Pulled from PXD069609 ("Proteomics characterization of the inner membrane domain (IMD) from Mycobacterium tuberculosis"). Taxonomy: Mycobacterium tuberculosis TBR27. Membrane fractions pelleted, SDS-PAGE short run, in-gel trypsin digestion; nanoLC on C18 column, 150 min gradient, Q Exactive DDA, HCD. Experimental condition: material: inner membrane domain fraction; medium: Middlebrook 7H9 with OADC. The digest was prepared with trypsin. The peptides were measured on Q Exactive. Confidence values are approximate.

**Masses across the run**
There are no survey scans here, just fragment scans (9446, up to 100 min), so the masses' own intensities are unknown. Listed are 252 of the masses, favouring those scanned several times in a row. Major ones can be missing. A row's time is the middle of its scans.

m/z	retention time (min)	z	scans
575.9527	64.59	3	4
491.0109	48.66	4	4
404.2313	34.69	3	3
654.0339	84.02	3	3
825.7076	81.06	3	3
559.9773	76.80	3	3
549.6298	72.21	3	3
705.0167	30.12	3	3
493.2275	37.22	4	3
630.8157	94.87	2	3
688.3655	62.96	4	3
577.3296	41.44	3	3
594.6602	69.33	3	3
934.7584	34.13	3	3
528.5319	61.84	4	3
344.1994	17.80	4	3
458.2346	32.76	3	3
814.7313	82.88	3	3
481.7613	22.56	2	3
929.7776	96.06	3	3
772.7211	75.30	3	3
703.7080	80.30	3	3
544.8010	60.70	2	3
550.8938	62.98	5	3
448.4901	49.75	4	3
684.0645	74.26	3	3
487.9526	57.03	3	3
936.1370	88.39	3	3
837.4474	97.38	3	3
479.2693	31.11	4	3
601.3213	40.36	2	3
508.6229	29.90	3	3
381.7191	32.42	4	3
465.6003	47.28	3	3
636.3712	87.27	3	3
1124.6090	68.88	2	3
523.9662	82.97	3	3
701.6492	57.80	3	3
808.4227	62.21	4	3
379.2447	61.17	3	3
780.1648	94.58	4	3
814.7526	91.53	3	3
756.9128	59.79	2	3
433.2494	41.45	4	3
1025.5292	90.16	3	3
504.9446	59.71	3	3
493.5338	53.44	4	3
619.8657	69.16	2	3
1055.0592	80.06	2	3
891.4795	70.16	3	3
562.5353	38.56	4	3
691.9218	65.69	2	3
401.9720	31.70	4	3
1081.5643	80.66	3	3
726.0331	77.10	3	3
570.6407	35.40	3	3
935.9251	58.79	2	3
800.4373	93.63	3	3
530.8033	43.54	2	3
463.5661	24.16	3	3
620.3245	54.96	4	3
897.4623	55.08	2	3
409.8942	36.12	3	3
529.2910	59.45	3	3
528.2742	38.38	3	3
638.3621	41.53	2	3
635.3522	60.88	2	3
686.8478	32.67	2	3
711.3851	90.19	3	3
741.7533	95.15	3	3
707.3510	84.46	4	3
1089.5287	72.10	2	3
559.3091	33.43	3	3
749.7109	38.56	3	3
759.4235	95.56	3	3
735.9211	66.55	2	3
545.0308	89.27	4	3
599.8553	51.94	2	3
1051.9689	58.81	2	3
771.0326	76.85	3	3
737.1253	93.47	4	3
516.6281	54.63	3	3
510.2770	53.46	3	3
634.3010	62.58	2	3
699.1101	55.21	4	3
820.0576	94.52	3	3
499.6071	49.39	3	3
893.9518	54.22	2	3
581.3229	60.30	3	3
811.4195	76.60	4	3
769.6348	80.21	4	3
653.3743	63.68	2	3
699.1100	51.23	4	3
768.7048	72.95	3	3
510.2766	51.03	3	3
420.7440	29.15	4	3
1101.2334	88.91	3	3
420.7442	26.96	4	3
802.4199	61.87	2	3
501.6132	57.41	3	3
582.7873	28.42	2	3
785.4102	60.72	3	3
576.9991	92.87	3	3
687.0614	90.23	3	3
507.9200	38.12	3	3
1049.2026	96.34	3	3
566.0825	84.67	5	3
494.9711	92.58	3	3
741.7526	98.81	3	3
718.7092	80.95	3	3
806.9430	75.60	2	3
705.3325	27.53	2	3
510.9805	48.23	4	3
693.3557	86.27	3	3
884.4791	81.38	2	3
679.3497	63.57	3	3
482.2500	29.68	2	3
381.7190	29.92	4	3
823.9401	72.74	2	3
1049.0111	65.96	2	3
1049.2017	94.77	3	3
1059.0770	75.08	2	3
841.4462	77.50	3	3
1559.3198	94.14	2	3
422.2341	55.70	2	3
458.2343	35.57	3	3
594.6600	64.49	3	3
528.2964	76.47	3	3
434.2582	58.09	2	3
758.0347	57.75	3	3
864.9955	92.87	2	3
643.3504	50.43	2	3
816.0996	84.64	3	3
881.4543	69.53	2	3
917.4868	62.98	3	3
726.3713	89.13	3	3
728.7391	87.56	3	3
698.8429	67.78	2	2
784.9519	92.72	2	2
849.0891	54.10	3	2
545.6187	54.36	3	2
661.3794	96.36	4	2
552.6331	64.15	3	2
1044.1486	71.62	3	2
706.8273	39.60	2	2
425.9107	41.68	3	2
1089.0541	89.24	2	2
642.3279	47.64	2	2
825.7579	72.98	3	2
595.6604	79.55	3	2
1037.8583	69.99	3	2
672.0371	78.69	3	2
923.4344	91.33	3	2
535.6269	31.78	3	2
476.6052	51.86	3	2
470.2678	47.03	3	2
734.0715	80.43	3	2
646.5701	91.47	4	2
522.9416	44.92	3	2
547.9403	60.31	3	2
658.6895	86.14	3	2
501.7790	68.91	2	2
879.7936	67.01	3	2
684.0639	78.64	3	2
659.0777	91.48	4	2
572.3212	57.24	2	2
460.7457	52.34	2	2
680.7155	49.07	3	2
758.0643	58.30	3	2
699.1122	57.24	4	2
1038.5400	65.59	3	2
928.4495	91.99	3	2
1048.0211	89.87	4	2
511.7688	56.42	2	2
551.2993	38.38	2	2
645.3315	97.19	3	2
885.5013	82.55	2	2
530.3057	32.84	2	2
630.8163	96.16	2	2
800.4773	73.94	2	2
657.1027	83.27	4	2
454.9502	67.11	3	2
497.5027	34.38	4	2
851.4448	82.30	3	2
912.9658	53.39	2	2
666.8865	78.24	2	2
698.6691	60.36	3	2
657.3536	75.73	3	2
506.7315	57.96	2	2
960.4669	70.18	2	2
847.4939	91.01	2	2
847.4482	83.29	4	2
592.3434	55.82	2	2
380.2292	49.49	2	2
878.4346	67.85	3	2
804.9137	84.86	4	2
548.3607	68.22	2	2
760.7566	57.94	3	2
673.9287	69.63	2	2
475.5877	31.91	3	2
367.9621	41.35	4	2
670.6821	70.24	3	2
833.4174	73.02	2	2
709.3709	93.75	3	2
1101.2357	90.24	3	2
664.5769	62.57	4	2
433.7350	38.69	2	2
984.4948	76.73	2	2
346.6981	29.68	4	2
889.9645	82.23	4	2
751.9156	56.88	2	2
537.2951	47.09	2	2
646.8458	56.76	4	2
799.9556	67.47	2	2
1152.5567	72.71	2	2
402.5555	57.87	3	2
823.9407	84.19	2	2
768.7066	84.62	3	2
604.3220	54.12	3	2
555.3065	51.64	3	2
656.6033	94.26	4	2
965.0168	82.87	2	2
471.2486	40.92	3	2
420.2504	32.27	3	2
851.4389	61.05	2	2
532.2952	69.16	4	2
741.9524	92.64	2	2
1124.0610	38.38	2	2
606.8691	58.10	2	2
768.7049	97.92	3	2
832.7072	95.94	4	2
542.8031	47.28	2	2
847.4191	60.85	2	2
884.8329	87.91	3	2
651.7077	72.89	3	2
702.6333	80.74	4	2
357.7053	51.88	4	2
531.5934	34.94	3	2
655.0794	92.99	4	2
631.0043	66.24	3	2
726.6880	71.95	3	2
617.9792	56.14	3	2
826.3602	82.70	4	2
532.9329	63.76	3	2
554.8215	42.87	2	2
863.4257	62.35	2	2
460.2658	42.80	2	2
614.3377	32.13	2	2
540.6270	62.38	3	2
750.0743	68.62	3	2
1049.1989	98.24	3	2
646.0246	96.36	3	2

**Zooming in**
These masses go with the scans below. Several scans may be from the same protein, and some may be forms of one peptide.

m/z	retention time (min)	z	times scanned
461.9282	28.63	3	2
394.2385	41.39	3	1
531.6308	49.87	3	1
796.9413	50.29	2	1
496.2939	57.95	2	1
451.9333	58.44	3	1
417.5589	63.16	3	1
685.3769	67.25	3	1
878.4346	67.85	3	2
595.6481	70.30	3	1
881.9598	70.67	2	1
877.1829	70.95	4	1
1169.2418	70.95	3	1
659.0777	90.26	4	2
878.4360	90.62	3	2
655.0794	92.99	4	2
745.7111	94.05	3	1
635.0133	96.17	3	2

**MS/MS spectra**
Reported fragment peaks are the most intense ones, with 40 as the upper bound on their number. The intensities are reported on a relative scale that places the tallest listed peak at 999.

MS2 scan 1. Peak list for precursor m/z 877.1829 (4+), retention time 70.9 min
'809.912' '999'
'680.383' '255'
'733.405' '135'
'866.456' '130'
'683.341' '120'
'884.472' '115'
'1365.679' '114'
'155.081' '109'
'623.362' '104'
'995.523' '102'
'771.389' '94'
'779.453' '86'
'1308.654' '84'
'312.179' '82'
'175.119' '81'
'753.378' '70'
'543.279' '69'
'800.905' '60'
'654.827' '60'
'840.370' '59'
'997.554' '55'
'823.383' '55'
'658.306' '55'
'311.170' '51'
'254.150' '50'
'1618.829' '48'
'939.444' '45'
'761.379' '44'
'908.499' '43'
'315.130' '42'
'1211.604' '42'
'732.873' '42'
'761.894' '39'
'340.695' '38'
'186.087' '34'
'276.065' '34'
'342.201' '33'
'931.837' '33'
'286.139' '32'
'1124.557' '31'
Annotation:
y1: 175.119
y2: 312.179
y5: 623.362
y6: 680.383
y6 2+: 340.695
y7: 779.453
y8: 908.499
y9: 995.523
y10: 1124.557
y11: 1211.604
y12: 1308.654
y12 2+: 654.827
y13: 1365.679
y13 2+: 683.341
y14 2+: 732.873
y15 2+: 761.379
y16: 1618.829
y16 2+: 809.912
y17 2+: 866.456
b3: 286.139
b6: 543.279
b7: 658.306
b8: 771.389
b9: 884.472
b10: 997.554
y16-H2O 2+: 800.905
b8-H2O: 753.378
int. PG: 155.081
int. NA: 186.087
int. PGV: 254.150
int. C(cam)D: 276.065
int. PGVG: 311.170
int. NAE: 315.130
int. DLL: 342.201
Suggested sequence: LGDTGVDLLLC(cam)DSTNAEIPGVGPSESEVGPTLHR
Assignment confidence: 0.99
From: Ribonuclease J (rnj, P9WGZ9)

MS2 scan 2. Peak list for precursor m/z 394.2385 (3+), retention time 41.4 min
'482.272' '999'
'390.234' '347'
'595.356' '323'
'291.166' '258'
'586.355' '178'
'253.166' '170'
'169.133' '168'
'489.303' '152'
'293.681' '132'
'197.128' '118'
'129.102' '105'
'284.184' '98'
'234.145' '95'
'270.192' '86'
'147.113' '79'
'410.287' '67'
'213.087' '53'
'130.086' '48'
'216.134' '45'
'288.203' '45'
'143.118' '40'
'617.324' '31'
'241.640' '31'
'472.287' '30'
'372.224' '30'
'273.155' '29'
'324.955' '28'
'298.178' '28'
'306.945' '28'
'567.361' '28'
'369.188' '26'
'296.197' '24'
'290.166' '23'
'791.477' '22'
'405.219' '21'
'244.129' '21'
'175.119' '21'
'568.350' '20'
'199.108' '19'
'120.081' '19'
Annotation:
y1: 147.113
y2: 234.145
y3: 291.166
y4: 390.234
y5: 489.303
y6: 586.355
y6 2+: 293.681
b2: 270.192
b4: 482.272
b4 2+: 241.640
b5: 595.356
b5 2+: 298.178
b7: 791.477
y1-H2O: 129.102
y1-NH3: 130.086
y2-H2O: 216.134
y3-H2O: 273.155
y4-H2O: 372.224
y6-H2O: 568.350
b2-NH3: 253.166
b3-H2O 2+: 175.119
a5: 567.361
int. PV-CO: 169.133
int. PV: 197.128
int. PD: 213.087
int. VGS: 244.129
int. PVV: 296.197
int. RPD: 369.188
Suggested sequence: LRPDIPVVGSK
Assignment confidence: 0.99
From: Ribonuclease J (rnj, P9WGZ9)

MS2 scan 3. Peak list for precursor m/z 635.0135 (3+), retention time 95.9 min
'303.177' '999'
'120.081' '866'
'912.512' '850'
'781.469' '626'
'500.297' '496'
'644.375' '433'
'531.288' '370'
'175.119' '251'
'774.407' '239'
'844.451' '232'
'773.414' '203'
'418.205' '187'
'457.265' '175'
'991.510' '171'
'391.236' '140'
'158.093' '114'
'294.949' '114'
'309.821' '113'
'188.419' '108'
Annotation:
y1: 175.119
y3: 303.177
y4: 418.205
y5: 531.288
y6: 644.375
y7: 773.414
y8: 844.451
y9: 991.510
b4: 500.297
b7: 781.469
b7 2+: 391.236
b8: 912.512
y1-NH3: 158.093
Imm-F: 120.081
Suggested sequence: RFPVPIAMFAELIDGAR
Assignment confidence: 0.99
From: Phytoene synthase (crtB, P9WHP3)

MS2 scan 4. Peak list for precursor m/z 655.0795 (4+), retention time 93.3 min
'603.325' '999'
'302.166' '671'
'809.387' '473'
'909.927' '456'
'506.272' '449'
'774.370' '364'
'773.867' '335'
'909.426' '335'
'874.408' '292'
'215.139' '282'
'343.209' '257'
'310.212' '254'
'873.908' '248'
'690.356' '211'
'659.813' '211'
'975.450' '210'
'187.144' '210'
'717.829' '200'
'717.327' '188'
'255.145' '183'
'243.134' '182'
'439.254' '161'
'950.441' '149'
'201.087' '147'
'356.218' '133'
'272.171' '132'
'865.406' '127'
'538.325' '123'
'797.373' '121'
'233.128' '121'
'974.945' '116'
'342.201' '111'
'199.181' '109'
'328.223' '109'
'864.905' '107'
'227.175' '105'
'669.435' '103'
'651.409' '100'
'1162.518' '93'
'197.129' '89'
Annotation:
y2: 272.171
y3: 343.209
y4: 506.272
y5: 603.325
y5 2+: 302.166
y6: 690.356
y8: 950.441
y10: 1162.518
y11 2+: 659.813
y12 2+: 717.327
y13 2+: 773.867
y14 2+: 809.387
y15 2+: 873.908
y16 2+: 909.426
y17 2+: 974.945
b2: 215.139
b3: 328.223
y2-NH3: 255.145
y15-H2O 2+: 864.905
b2-H2O: 197.129
b3-H2O: 310.212
b6-H2O: 651.409
a2: 187.144
int. IL-CO: 199.181
int. AE: 201.087
int. IL: 227.175
int. LE: 243.134
int. LEV: 342.201
int. ILE: 356.218
y12 2+ isotope: 717.829
y13 2+ isotope: 774.370
y15-H2O 2+ isotope: 865.406
y15 2+ isotope: 874.408
y16 2+ isotope: 909.927
y17 2+ isotope: 975.450
Suggested sequence: LTILEVMAEAIDRPDEMSPYAPR
Assignment confidence: 0.99
From: Polyribonucleotide nucleotidyltransferase (pnp, P9WI57)

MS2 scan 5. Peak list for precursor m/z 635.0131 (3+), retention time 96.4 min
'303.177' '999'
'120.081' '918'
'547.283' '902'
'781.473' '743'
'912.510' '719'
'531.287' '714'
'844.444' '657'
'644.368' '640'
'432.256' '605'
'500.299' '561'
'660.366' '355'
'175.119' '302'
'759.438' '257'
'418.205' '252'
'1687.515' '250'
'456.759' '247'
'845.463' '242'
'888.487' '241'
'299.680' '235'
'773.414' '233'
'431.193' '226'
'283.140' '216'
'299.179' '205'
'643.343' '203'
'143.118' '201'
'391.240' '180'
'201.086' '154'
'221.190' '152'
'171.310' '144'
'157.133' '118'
Same precursor as scan 3. The peaks in common include that scan's b8, y1, y3, y4, y5, y6, y7 and y8.
Annotation:
y1: 175.119
y3: 303.177
y4: 418.205
y5: 531.287
y6: 644.368
y7: 773.414
y8: 844.444
b4: 500.299
b5 2+: 299.179
b7: 781.473
b7 2+: 391.240
b8: 912.510
b8 2+: 456.759
int. AE: 201.086
Imm-F: 120.081
Suggested sequence: RFPVPIAMFAELIDGAR
Assignment confidence: 0.99
From: Phytoene synthase (crtB, P9WHP3)

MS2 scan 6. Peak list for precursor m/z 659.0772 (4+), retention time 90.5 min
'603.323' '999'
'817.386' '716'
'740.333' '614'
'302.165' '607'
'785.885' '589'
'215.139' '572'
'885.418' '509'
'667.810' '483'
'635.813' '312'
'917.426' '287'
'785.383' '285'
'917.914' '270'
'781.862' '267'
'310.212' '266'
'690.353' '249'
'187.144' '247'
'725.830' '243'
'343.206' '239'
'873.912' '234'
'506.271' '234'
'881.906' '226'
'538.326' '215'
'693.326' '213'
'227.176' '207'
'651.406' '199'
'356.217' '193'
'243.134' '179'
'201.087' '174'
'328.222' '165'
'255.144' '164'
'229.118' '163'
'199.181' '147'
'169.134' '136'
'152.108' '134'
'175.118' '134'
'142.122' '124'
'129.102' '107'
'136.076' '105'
Relative to scan 4, this peptide measures about 15.99 Da heavier. Recurring here: that scan's b2, b3, y3, y4, y5, y5 2+ and y6. Moved by the same mass, divided by the ion's charge: that scan's y11 2+ to 667.810, y13 2+ to 781.862, y14 2+ to 817.386, y15 2+ to 881.906, y16 2+ to 917.426.
Annotation:
y1: 175.118
y3: 343.206
y4: 506.271
y5: 603.323
y5 2+: 302.165
y6: 690.353
y11 2+: 667.810
y13 2+: 781.862
y14 2+: 817.386
y15 2+: 881.906
y16 2+: 917.426
b2: 215.139
b3: 328.222
y2-NH3: 255.144
y11-CH4SO 2+: 635.813
y14-CH4SO 2+: 785.383
y16-CH4SO 2+: 885.418
b3-H2O: 310.212
b6-H2O: 651.406
a2: 187.144
int. IL-CO: 199.181
int. AE: 201.087
int. IL: 227.176
int. EV: 229.118
int. LE: 243.134
int. ILE: 356.217
Imm-Y: 136.076
y16 2+ isotope: 917.914
Suggested sequence: LTILEVMAEAIDRPDEM(ox)SPYAPR
Assignment confidence: 0.99
From: Polyribonucleotide nucleotidyltransferase (pnp, P9WI57)

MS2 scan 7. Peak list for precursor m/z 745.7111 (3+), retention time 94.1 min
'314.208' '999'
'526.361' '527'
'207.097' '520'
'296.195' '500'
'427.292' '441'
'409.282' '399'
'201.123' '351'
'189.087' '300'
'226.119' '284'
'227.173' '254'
Annotation:
y2: 207.097
b2: 201.123
b3: 314.208
b4: 427.292
y2-H2O: 189.087
b3-H2O: 296.195
b4-H2O: 409.282
int. LI: 227.173
Suggested sequence: ISLILVADEDSTAAATDAATVTS
Assignment confidence: 0.60
From: Polyribonucleotide nucleotidyltransferase (pnp, P9WI57), if the peptide is right

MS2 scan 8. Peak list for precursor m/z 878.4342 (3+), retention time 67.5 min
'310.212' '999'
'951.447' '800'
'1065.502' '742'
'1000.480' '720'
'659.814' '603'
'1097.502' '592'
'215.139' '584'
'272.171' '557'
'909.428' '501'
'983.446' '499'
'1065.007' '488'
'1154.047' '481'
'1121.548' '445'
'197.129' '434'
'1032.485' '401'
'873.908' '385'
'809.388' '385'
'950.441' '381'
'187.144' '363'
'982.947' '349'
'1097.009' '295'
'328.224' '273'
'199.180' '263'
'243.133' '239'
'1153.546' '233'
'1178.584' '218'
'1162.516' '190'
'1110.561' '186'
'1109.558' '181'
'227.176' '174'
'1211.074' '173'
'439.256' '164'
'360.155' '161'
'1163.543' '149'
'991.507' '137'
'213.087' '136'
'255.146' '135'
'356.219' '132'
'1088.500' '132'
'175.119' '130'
Same neutral mass as scan 6, at another charge, but 23 min earlier. A modification may sit on another residue here, which would move the fragments between the two sites. Recurring here: scan 6's b2, b3 and y1.
Annotation:
y1: 175.119
y2: 272.171
y8: 950.441
y10: 1162.516
y11 2+: 659.814
y14 2+: 809.388
y15 2+: 873.908
y16 2+: 909.428
y17 2+: 982.947
y18 2+: 1032.485
y19 2+: 1097.009
y20 2+: 1153.546
b2: 215.139
b3: 328.224
y2-NH3: 255.146
y18-CH4SO 2+: 1000.480
y19-CH4SO 2+: 1065.007
y20-CH4SO 2+: 1121.548
b2-H2O: 197.129
b3-H2O: 310.212
a2: 187.144
int. IL-CO: 199.180
int. PD: 213.087
int. IL: 227.176
int. LE: 243.133
int. ILE: 356.219
y17 2+ isotope: 983.446
y19-CH4SO 2+ isotope: 1065.502
y19 2+ isotope: 1097.502
y20 2+ isotope: 1154.047
Suggested sequence: LTILEVM(ox)AEAIDRPDEMSPYAPR
Assignment confidence: 0.99
From: Polyribonucleotide nucleotidyltransferase (pnp, P9WI57)

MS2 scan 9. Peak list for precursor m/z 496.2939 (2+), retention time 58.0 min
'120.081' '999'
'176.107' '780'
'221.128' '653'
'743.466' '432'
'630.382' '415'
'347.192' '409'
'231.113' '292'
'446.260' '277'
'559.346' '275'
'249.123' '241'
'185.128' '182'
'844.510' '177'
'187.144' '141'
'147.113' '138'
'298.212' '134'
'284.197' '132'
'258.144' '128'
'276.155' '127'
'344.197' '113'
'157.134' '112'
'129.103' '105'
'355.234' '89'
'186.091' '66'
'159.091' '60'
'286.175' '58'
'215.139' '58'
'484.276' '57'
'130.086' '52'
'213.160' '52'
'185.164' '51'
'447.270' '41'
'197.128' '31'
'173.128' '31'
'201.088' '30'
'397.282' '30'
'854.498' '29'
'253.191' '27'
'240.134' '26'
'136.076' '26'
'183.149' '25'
Annotation:
y1: 147.113
y2: 276.155
y3: 347.192
y4: 446.260
y5: 559.346
y6: 630.382
y7: 743.466
y8: 844.510
b2: 249.123
y1-H2O: 129.103
y1-NH3: 130.086
y2-H2O: 258.144
b2-H2O: 231.113
b3-H2O: 344.197
a2: 221.128
int. LA-CO: 157.134
int. LA: 185.128
int. LV-CO: 185.164
int. TL-CO: 187.144
int. TL-H2O: 197.128
int. AE: 201.088
int. LV: 213.160
int. TL: 215.139
int. ALV: 284.197
int. TLA: 286.175
int. LAL: 298.212
int. ALVA: 355.234
int. LALV: 397.282
Imm-F: 120.081
y4 isotope: 447.270
Suggested sequence: FTLALVAEK
Assignment confidence: 0.99
From: Ribonuclease J (rnj, P9WGZ9)

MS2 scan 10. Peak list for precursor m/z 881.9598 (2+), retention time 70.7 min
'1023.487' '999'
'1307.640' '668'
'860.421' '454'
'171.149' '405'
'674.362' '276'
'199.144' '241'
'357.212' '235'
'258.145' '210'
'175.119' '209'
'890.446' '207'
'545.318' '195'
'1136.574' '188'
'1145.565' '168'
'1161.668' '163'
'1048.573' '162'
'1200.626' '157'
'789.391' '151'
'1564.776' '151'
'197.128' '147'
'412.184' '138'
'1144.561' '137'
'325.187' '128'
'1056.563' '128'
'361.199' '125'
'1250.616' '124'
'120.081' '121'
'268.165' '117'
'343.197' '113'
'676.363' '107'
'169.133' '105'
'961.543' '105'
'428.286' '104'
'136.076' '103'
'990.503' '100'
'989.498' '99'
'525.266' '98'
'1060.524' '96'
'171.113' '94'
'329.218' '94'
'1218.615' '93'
Annotation:
y1: 175.119
y2: 361.199
y4: 545.318
y5: 674.362
y6: 789.391
y7: 860.421
y8: 1023.487
y9: 1136.574
y10: 1250.616
y11: 1307.640
y14: 1564.776
b2: 199.144
b4: 343.197
b3-H2O: 268.165
b4-H2O: 325.187
a2: 171.149
int. GI: 171.113
int. SGI: 258.145
int. VSGI: 357.212
Imm-Y: 136.076
Suggested sequence: VVSGIGNIYADEALWR
Assignment confidence: 0.99
From: Formamidopyrimidine-DNA glycosylase 1 (fpg1, P9WNC3)

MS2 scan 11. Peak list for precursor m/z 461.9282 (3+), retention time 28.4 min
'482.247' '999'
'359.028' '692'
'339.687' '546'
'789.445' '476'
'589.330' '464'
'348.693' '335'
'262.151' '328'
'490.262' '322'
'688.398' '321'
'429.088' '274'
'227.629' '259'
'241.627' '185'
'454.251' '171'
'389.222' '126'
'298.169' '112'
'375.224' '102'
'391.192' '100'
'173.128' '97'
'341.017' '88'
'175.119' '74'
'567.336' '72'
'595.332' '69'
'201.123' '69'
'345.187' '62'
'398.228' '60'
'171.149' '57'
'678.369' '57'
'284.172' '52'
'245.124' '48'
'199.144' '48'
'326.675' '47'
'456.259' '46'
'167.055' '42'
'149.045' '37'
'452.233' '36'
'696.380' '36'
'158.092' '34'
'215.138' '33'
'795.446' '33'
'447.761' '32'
Annotation:
y1: 175.119
y2: 262.151
y3: 391.192
y4: 490.262
y5: 589.330
y6: 688.398
y7: 789.445
b3: 345.187
b4: 482.247
b4 2+: 241.627
b5: 595.332
b5 2+: 298.169
b6: 696.380
b6 2+: 348.693
b7: 795.446
b7 2+: 398.228
b8 2+: 447.761
y1-NH3: 158.092
y2-NH3: 245.124
b6-H2O: 678.369
b6-H2O 2+: 339.687
b7-H2O 2+: 389.222
a4: 454.251
a5: 567.336
int. VV-CO: 171.149
int. TV-CO: 173.128
int. VV: 199.144
int. TV: 201.123
int. IT: 215.138
Suggested sequence: RTSHITVVVESR
Assignment confidence: 0.90

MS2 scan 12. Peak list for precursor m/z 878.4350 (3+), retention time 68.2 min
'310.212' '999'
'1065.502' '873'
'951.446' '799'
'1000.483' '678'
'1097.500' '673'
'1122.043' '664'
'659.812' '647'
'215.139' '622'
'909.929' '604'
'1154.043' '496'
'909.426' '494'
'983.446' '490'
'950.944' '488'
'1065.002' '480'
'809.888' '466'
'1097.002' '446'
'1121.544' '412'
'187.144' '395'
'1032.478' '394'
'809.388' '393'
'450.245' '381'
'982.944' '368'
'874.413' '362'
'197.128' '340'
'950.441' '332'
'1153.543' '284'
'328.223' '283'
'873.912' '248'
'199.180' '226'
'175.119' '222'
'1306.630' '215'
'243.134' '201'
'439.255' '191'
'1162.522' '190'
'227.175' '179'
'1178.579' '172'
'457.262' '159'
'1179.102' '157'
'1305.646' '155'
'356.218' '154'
The same precursor as scan 8. Shared peaks include scan 8's y11 2+, y14 2+, y15 2+, y16 2+, y17 2+, y18 2+, y19 2+ and y20 2+.
Annotation:
y1: 175.119
y8: 950.441
y10: 1162.522
y11 2+: 659.812
y14 2+: 809.388
y15 2+: 873.912
y16 2+: 909.426
y17 2+: 982.944
y18 2+: 1032.478
y19 2+: 1097.002
y20 2+: 1153.543
b2: 215.139
b3: 328.223
y17-CH4SO 2+: 950.944
y18-CH4SO 2+: 1000.483
y19-CH4SO 2+: 1065.002
y20-CH4SO 2+: 1121.544
b2-H2O: 197.128
b3-H2O: 310.212
a2: 187.144
int. IL-CO: 199.180
int. IL: 227.175
int. LE: 243.134
int. ILE: 356.218
int. TILE: 457.262
y14 2+ isotope: 809.888
y15 2+ isotope: 874.413
y16 2+ isotope: 909.929
y17-CH4SO 2+ isotope: 951.446
y17 2+ isotope: 983.446
y19-CH4SO 2+ isotope: 1065.502
y19 2+ isotope: 1097.500
y20-CH4SO 2+ isotope: 1122.043
y20 2+ isotope: 1154.043
Suggested sequence: LTILEVM(ox)AEAIDRPDEMSPYAPR
Assignment confidence: 0.99
From: Polyribonucleotide nucleotidyltransferase (pnp, P9WI57)

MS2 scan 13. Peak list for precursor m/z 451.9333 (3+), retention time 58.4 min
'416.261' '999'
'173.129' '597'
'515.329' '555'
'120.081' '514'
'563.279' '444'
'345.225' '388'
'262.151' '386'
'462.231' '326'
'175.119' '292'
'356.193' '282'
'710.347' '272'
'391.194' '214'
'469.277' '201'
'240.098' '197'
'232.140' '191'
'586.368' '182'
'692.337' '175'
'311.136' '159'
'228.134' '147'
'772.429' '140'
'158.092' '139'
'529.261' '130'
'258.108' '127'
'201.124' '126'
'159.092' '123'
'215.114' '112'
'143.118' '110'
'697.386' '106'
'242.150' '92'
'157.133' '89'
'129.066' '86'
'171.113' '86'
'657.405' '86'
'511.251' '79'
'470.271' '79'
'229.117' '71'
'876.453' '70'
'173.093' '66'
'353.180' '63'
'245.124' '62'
Annotation:
y1: 175.119
y2: 232.140
y3: 345.225
y4: 416.261
y5: 515.329
y6: 586.368
y7: 657.405
y8: 772.429
b2: 228.134
b3: 356.193
b4: 469.277
b6: 697.386
y1-NH3: 158.092
y2-NH3: 215.114
int. AV-CO: 143.118
int. AV: 171.113
int. ID: 229.117
int. QI: 242.150
int. DAA: 258.108
Suggested sequence: VQQIIDAAVALGR
Assignment confidence: 0.99
From: Ribonuclease J (rnj, P9WGZ9)
Probably co-isolated: SLEQALFTAESR [z=3] - b2 201.124, y2 262.151, y3 391.194, y4 462.231, b5 529.261, y5 563.279, y6 710.347

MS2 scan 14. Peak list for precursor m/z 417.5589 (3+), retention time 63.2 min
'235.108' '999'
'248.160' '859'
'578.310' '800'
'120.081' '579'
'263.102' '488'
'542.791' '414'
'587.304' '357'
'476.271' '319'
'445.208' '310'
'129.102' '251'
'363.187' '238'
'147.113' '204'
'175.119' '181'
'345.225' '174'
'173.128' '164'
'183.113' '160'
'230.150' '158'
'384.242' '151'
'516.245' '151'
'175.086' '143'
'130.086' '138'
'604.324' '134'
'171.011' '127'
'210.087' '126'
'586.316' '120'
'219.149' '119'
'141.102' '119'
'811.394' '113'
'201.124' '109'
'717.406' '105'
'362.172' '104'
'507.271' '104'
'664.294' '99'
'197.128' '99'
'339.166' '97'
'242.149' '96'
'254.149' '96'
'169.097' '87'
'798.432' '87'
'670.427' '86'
Annotation:
y1: 147.113
y2: 248.160
y3: 363.187
y4: 476.271
y5: 604.324
y6: 717.406
b2: 263.102
b3: 362.172
y1-H2O: 129.102
y1-NH3: 130.086
y2-H2O: 230.150
y5-H2O: 586.316
y5-NH3: 587.304
b4-H2O: 445.208
b5-H2O: 516.245
a2: 235.108
int. VT-CO: 173.128
int. VT-H2O: 183.113
int. VT: 201.124
int. LQ: 242.149
Imm-F: 120.081
Suggested sequence: DFVTALQLDTK
Assignment confidence: 0.99
From: Polyribonucleotide nucleotidyltransferase (pnp, P9WI57)

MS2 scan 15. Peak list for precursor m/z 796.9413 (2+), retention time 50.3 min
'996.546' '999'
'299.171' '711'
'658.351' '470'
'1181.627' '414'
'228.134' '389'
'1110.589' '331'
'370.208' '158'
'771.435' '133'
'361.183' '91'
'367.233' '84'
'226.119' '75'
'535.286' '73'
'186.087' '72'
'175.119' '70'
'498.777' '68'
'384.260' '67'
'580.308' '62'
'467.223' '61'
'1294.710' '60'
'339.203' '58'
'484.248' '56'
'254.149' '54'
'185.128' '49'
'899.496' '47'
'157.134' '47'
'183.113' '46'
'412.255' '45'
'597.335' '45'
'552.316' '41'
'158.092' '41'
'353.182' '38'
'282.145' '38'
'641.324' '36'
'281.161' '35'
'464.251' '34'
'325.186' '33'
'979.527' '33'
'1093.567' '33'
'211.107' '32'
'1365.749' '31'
Annotation:
y1: 175.119
y3: 361.183
y6: 658.351
y7: 771.435
y8: 899.496
y9: 996.546
y9 2+: 498.777
y10: 1110.589
y11: 1181.627
y12: 1294.710
y13: 1365.749
b2: 228.134
b3: 299.171
b4: 412.255
b6: 597.335
y1-NH3: 158.092
y6-NH3: 641.324
y9-NH3: 979.527
y10-NH3: 1093.567
b2-NH3: 211.107
b3-H2O: 281.161
b3-NH3: 282.145
b6-NH3: 580.308
a4: 384.260
int. AI-CO: 157.134
int. AI: 185.128
int. NA: 186.087
int. PQ: 226.119
int. PQL: 339.203
int. NAIA: 370.208
int. PTVGE: 484.248
Suggested sequence: INAIANPQLPTVGER
Assignment confidence: 0.99
From: Polyribonucleotide nucleotidyltransferase (pnp, P9WI57)

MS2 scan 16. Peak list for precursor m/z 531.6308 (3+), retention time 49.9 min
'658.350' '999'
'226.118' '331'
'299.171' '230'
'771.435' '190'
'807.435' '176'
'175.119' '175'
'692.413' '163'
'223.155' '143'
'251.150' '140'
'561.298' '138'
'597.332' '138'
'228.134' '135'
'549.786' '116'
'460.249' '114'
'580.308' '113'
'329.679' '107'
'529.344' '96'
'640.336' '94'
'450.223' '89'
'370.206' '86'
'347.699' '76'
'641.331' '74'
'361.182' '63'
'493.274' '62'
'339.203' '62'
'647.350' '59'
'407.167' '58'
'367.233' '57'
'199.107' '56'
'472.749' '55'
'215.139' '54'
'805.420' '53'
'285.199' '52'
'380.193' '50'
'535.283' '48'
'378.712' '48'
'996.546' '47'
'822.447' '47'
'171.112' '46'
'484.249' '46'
The same neutral mass as scan 15, in a different charge state and at about the same time. Recurring here: scan 15's b2, b3, b6, y1, y3, y6, y7 and y9.
Annotation:
y1: 175.119
y3: 361.182
y4: 460.249
y5: 561.298
y6: 658.350
y6 2+: 329.679
y7: 771.435
y9: 996.546
b2: 228.134
b3: 299.171
b6: 597.332
b8: 822.447
y6-H2O: 640.336
y6-NH3: 641.331
b6-NH3: 580.308
b8-NH3: 805.420
int. PT-CO: 171.112
int. PT: 199.107
int. PQ: 226.118
int. PQL: 339.203
int. NAIA: 370.206
Suggested sequence: INAIANPQLPTVGER
Assignment confidence: 0.99
From: Polyribonucleotide nucleotidyltransferase (pnp, P9WI57)

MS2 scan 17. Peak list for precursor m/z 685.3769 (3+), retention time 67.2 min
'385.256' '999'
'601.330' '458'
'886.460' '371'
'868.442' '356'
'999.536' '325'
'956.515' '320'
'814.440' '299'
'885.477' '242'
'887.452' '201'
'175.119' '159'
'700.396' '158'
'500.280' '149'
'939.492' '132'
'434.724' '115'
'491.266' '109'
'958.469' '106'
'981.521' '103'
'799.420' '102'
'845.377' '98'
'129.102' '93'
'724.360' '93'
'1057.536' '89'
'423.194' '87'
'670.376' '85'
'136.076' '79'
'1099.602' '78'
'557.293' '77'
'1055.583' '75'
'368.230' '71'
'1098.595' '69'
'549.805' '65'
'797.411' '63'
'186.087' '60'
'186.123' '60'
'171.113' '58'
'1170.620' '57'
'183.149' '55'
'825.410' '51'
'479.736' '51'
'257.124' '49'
Annotation:
y1: 175.119
y3: 385.256
y4: 500.280
y5: 601.330
y6: 700.396
y7: 814.440
y8: 885.477
y9: 956.515
y10: 1055.583
b5: 557.293
b6: 670.376
b7: 799.420
b9: 999.536
b10: 1098.595
b10 2+: 549.805
y3-NH3: 368.230
y7-NH3: 797.411
y9-NH3: 939.492
b8-H2O: 868.442
b8-H2O 2+: 434.724
b9-H2O: 981.521
b9-H2O 2+: 491.266
int. VA: 171.113
int. AN: 186.087
int. AAN: 257.124
b10 isotope: 1099.602
Suggested sequence: KVEAELESLVAANVTDPIR
Assignment confidence: 0.99
From: Ribonuclease J (rnj, P9WGZ9)

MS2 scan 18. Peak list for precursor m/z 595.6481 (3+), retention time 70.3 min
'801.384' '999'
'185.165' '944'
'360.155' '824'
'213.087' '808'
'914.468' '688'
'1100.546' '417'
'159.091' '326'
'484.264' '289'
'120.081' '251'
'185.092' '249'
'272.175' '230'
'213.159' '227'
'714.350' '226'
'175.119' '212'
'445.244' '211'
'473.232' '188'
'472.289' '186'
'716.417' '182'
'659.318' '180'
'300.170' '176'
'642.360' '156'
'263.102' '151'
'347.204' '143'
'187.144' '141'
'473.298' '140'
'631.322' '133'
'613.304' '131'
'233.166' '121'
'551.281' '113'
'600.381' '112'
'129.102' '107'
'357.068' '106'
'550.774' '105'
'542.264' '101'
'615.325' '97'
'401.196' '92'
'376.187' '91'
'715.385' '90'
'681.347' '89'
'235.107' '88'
Annotation:
y1: 175.119
y3: 347.204
y4: 484.264
y5: 613.304
y6: 714.350
y7: 801.384
y7 2+: 401.196
y8: 914.468
y9: 1100.546
y9 2+: 550.774
b2: 213.159
y9-NH3 2+: 542.264
a2: 185.165
int. PD-CO: 185.092
int. PD: 213.087
int. DF-CO: 235.107
int. DF: 263.102
int. LW-CO: 272.175
int. LW: 300.170
int. PDF: 360.155
int. DFL: 376.187
int. PDFL: 473.232
int. PDFLW: 659.318
Imm-F: 120.081
Imm-W: 159.091
y9 2+ isotope: 551.281
Suggested sequence: LVPDFLWISTEHTAR
Assignment confidence: 0.99
From: Short-chain dehydrogenase/reductase (ydfG, A0A0T9CCX9)

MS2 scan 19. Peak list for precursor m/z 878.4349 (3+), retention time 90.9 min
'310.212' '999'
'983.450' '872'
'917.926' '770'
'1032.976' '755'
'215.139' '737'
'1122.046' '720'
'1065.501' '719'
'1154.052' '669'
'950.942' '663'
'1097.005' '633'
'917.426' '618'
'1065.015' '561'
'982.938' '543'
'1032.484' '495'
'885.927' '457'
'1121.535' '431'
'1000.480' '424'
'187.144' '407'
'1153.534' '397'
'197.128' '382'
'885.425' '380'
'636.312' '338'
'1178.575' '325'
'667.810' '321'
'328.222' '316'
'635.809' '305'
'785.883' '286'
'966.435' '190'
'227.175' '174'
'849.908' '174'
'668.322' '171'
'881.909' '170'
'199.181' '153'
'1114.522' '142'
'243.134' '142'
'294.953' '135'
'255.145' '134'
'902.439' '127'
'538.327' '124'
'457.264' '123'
Same precursor as scan 12, but 23 min later. A modification may sit on another residue here, which would move the fragments between the two sites. Shared peaks include scan 12's b2, b3, y17 2+, y18 2+, y19 2+ and y20 2+.
Annotation:
y8: 966.435
y11 2+: 667.810
y15 2+: 881.909
y16 2+: 917.426
y17 2+: 982.938
y18 2+: 1032.484
y19 2+: 1097.005
y20 2+: 1153.534
b2: 215.139
b3: 328.222
y2-NH3: 255.145
y8-CH4SO: 902.439
y10-CH4SO: 1114.522
y11-CH4SO 2+: 635.809
y15-CH4SO 2+: 849.908
y16-CH4SO 2+: 885.425
y17-CH4SO 2+: 950.942
y18-CH4SO 2+: 1000.480
y19-CH4SO 2+: 1065.015
y20-CH4SO 2+: 1121.535
b2-H2O: 197.128
b3-H2O: 310.212
a2: 187.144
int. TILE: 457.264
y11-CH4SO 2+ isotope: 636.312
y11 2+ isotope: 668.322
y16-CH4SO 2+ isotope: 885.927
y16 2+ isotope: 917.926
y17 2+ isotope: 983.450
y18 2+ isotope: 1032.976
y19-CH4SO 2+ isotope: 1065.501
y20-CH4SO 2+ isotope: 1122.046
y20 2+ isotope: 1154.052
Suggested sequence: LTILEVMAEAIDRPDEM(ox)SPYAPR
Assignment confidence: 0.90
From: Polyribonucleotide nucleotidyltransferase (pnp, P9WI57)

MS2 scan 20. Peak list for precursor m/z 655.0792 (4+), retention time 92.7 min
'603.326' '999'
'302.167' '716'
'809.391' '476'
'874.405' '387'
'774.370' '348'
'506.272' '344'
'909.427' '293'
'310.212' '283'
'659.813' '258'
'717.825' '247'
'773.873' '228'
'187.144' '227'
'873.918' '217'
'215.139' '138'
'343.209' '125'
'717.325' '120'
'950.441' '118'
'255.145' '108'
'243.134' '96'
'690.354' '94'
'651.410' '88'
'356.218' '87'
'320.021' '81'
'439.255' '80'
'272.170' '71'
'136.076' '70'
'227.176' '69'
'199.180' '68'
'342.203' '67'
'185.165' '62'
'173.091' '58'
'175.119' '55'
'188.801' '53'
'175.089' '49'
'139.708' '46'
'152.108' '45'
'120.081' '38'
Same precursor as scan 4. The peaks in common include that scan's y6, y8, y11 2+, y12 2+, y13 2+, y14 2+, y15 2+ and y16 2+.
Annotation:
y1: 175.119
y2: 272.170
y3: 343.209
y4: 506.272
y5: 603.326
y5 2+: 302.167
y6: 690.354
y8: 950.441
y11 2+: 659.813
y12 2+: 717.325
y13 2+: 773.873
y14 2+: 809.391
y15 2+: 873.918
y16 2+: 909.427
b2: 215.139
y2-NH3: 255.145
b3-H2O: 310.212
b6-H2O: 651.410
a2: 187.144
int. IL-CO: 199.180
int. IL: 227.176
int. LE: 243.134
int. LEV: 342.203
int. ILE: 356.218
Imm-Y: 136.076
y13 2+ isotope: 774.370
Suggested sequence: LTILEVMAEAIDRPDEMSPYAPR
Assignment confidence: 0.99
From: Polyribonucleotide nucleotidyltransferase (pnp, P9WI57)

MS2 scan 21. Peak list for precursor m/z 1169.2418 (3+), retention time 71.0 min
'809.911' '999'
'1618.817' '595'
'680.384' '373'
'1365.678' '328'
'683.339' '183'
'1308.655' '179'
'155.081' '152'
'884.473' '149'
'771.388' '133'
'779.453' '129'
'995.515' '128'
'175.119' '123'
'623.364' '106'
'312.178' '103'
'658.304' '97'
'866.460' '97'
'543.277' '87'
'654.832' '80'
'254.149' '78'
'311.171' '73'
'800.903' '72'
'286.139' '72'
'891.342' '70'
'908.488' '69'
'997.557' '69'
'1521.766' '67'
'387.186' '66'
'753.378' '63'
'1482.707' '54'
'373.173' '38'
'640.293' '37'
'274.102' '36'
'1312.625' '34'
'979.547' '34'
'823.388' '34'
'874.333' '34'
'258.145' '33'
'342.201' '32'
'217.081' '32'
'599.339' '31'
Same neutral mass as scan 1, in a different charge state and at about the same time. Shared peaks include that scan's y8, y12, y12 2+, y13, y13 2+, y16, y16 2+ and y17 2+.
Annotation:
y1: 175.119
y2: 312.178
y5: 623.364
y6: 680.384
y7: 779.453
y8: 908.488
y12: 1308.655
y12 2+: 654.832
y13: 1365.678
y13 2+: 683.339
y15: 1521.766
y16: 1618.817
y16 2+: 809.911
y17 2+: 866.460
b3: 286.139
b4: 387.186
b6: 543.277
b7: 658.304
b8: 771.388
b9: 884.473
b10: 997.557
y16-H2O 2+: 800.903
b7-H2O: 640.293
b8-H2O: 753.378
b10-H2O: 979.547
a3: 258.145
int. PG: 155.081
int. DT: 217.081
int. PGV: 254.149
int. GDT: 274.102
int. PGVG: 311.171
int. DLL: 342.201
int. DTGV: 373.173
Suggested sequence: LGDTGVDLLLC(cam)DSTNAEIPGVGPSESEVGPTLHR
Assignment confidence: 0.99
From: Ribonuclease J (rnj, P9WGZ9)

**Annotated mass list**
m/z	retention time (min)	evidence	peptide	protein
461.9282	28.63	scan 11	RTSHITVVVESR	-
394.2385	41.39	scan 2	LRPDIPVVGSK	rnj
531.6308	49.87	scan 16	INAIANPQLPTVGER	pnp
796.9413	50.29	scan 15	INAIANPQLPTVGER	pnp
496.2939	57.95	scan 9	FTLALVAEK	rnj
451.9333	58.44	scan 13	VQQIIDAAVALGR	rnj
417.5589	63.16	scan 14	DFVTALQLDTK	pnp
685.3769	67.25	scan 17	KVEAELESLVAANVTDPIR	rnj
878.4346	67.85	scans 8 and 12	LTILEVM(ox)AEAIDRPDEMSPYAPR	pnp
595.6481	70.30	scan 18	LVPDFLWISTEHTAR	ydfG
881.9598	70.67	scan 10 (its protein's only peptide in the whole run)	VVSGIGNIYADEALWR	fpg1 (rests on one peptide)
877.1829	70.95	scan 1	LGDTGVDLLLC(cam)DSTNAEIPGVGPSESEVGPTLHR	rnj
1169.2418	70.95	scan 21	LGDTGVDLLLC(cam)DSTNAEIPGVGPSESEVGPTLHR	rnj
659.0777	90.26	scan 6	LTILEVMAEAIDRPDEM(ox)SPYAPR	pnp
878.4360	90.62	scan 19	LTILEVMAEAIDRPDEM(ox)SPYAPR	pnp
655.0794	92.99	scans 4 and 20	LTILEVMAEAIDRPDEMSPYAPR	pnp
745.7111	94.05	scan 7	ISLILVADEDSTAAATDAATVTS (uncertain)	pnp, if the peptide is right
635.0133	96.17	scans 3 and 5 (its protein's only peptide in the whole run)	RFPVPIAMFAELIDGAR	crtB (rests on one peptide)

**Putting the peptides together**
- Scans 1, 2, 9, 13, 17 and 21: 5 peptides of Ribonuclease J (rnj, P9WGZ9). These scans cover residues 96-115, 191-224, 245-257 and 510-528 of its 558 residues.
- Scans 4, 6, 8, 12, 14, 15, 16, 19 and 20: 3 peptides of Polyribonucleotide nucleotidyltransferase (pnp, P9WI57). These scans cover residues 543-553, 574-596 and 654-668 of its 752 residues. Scan 7 may belong here too.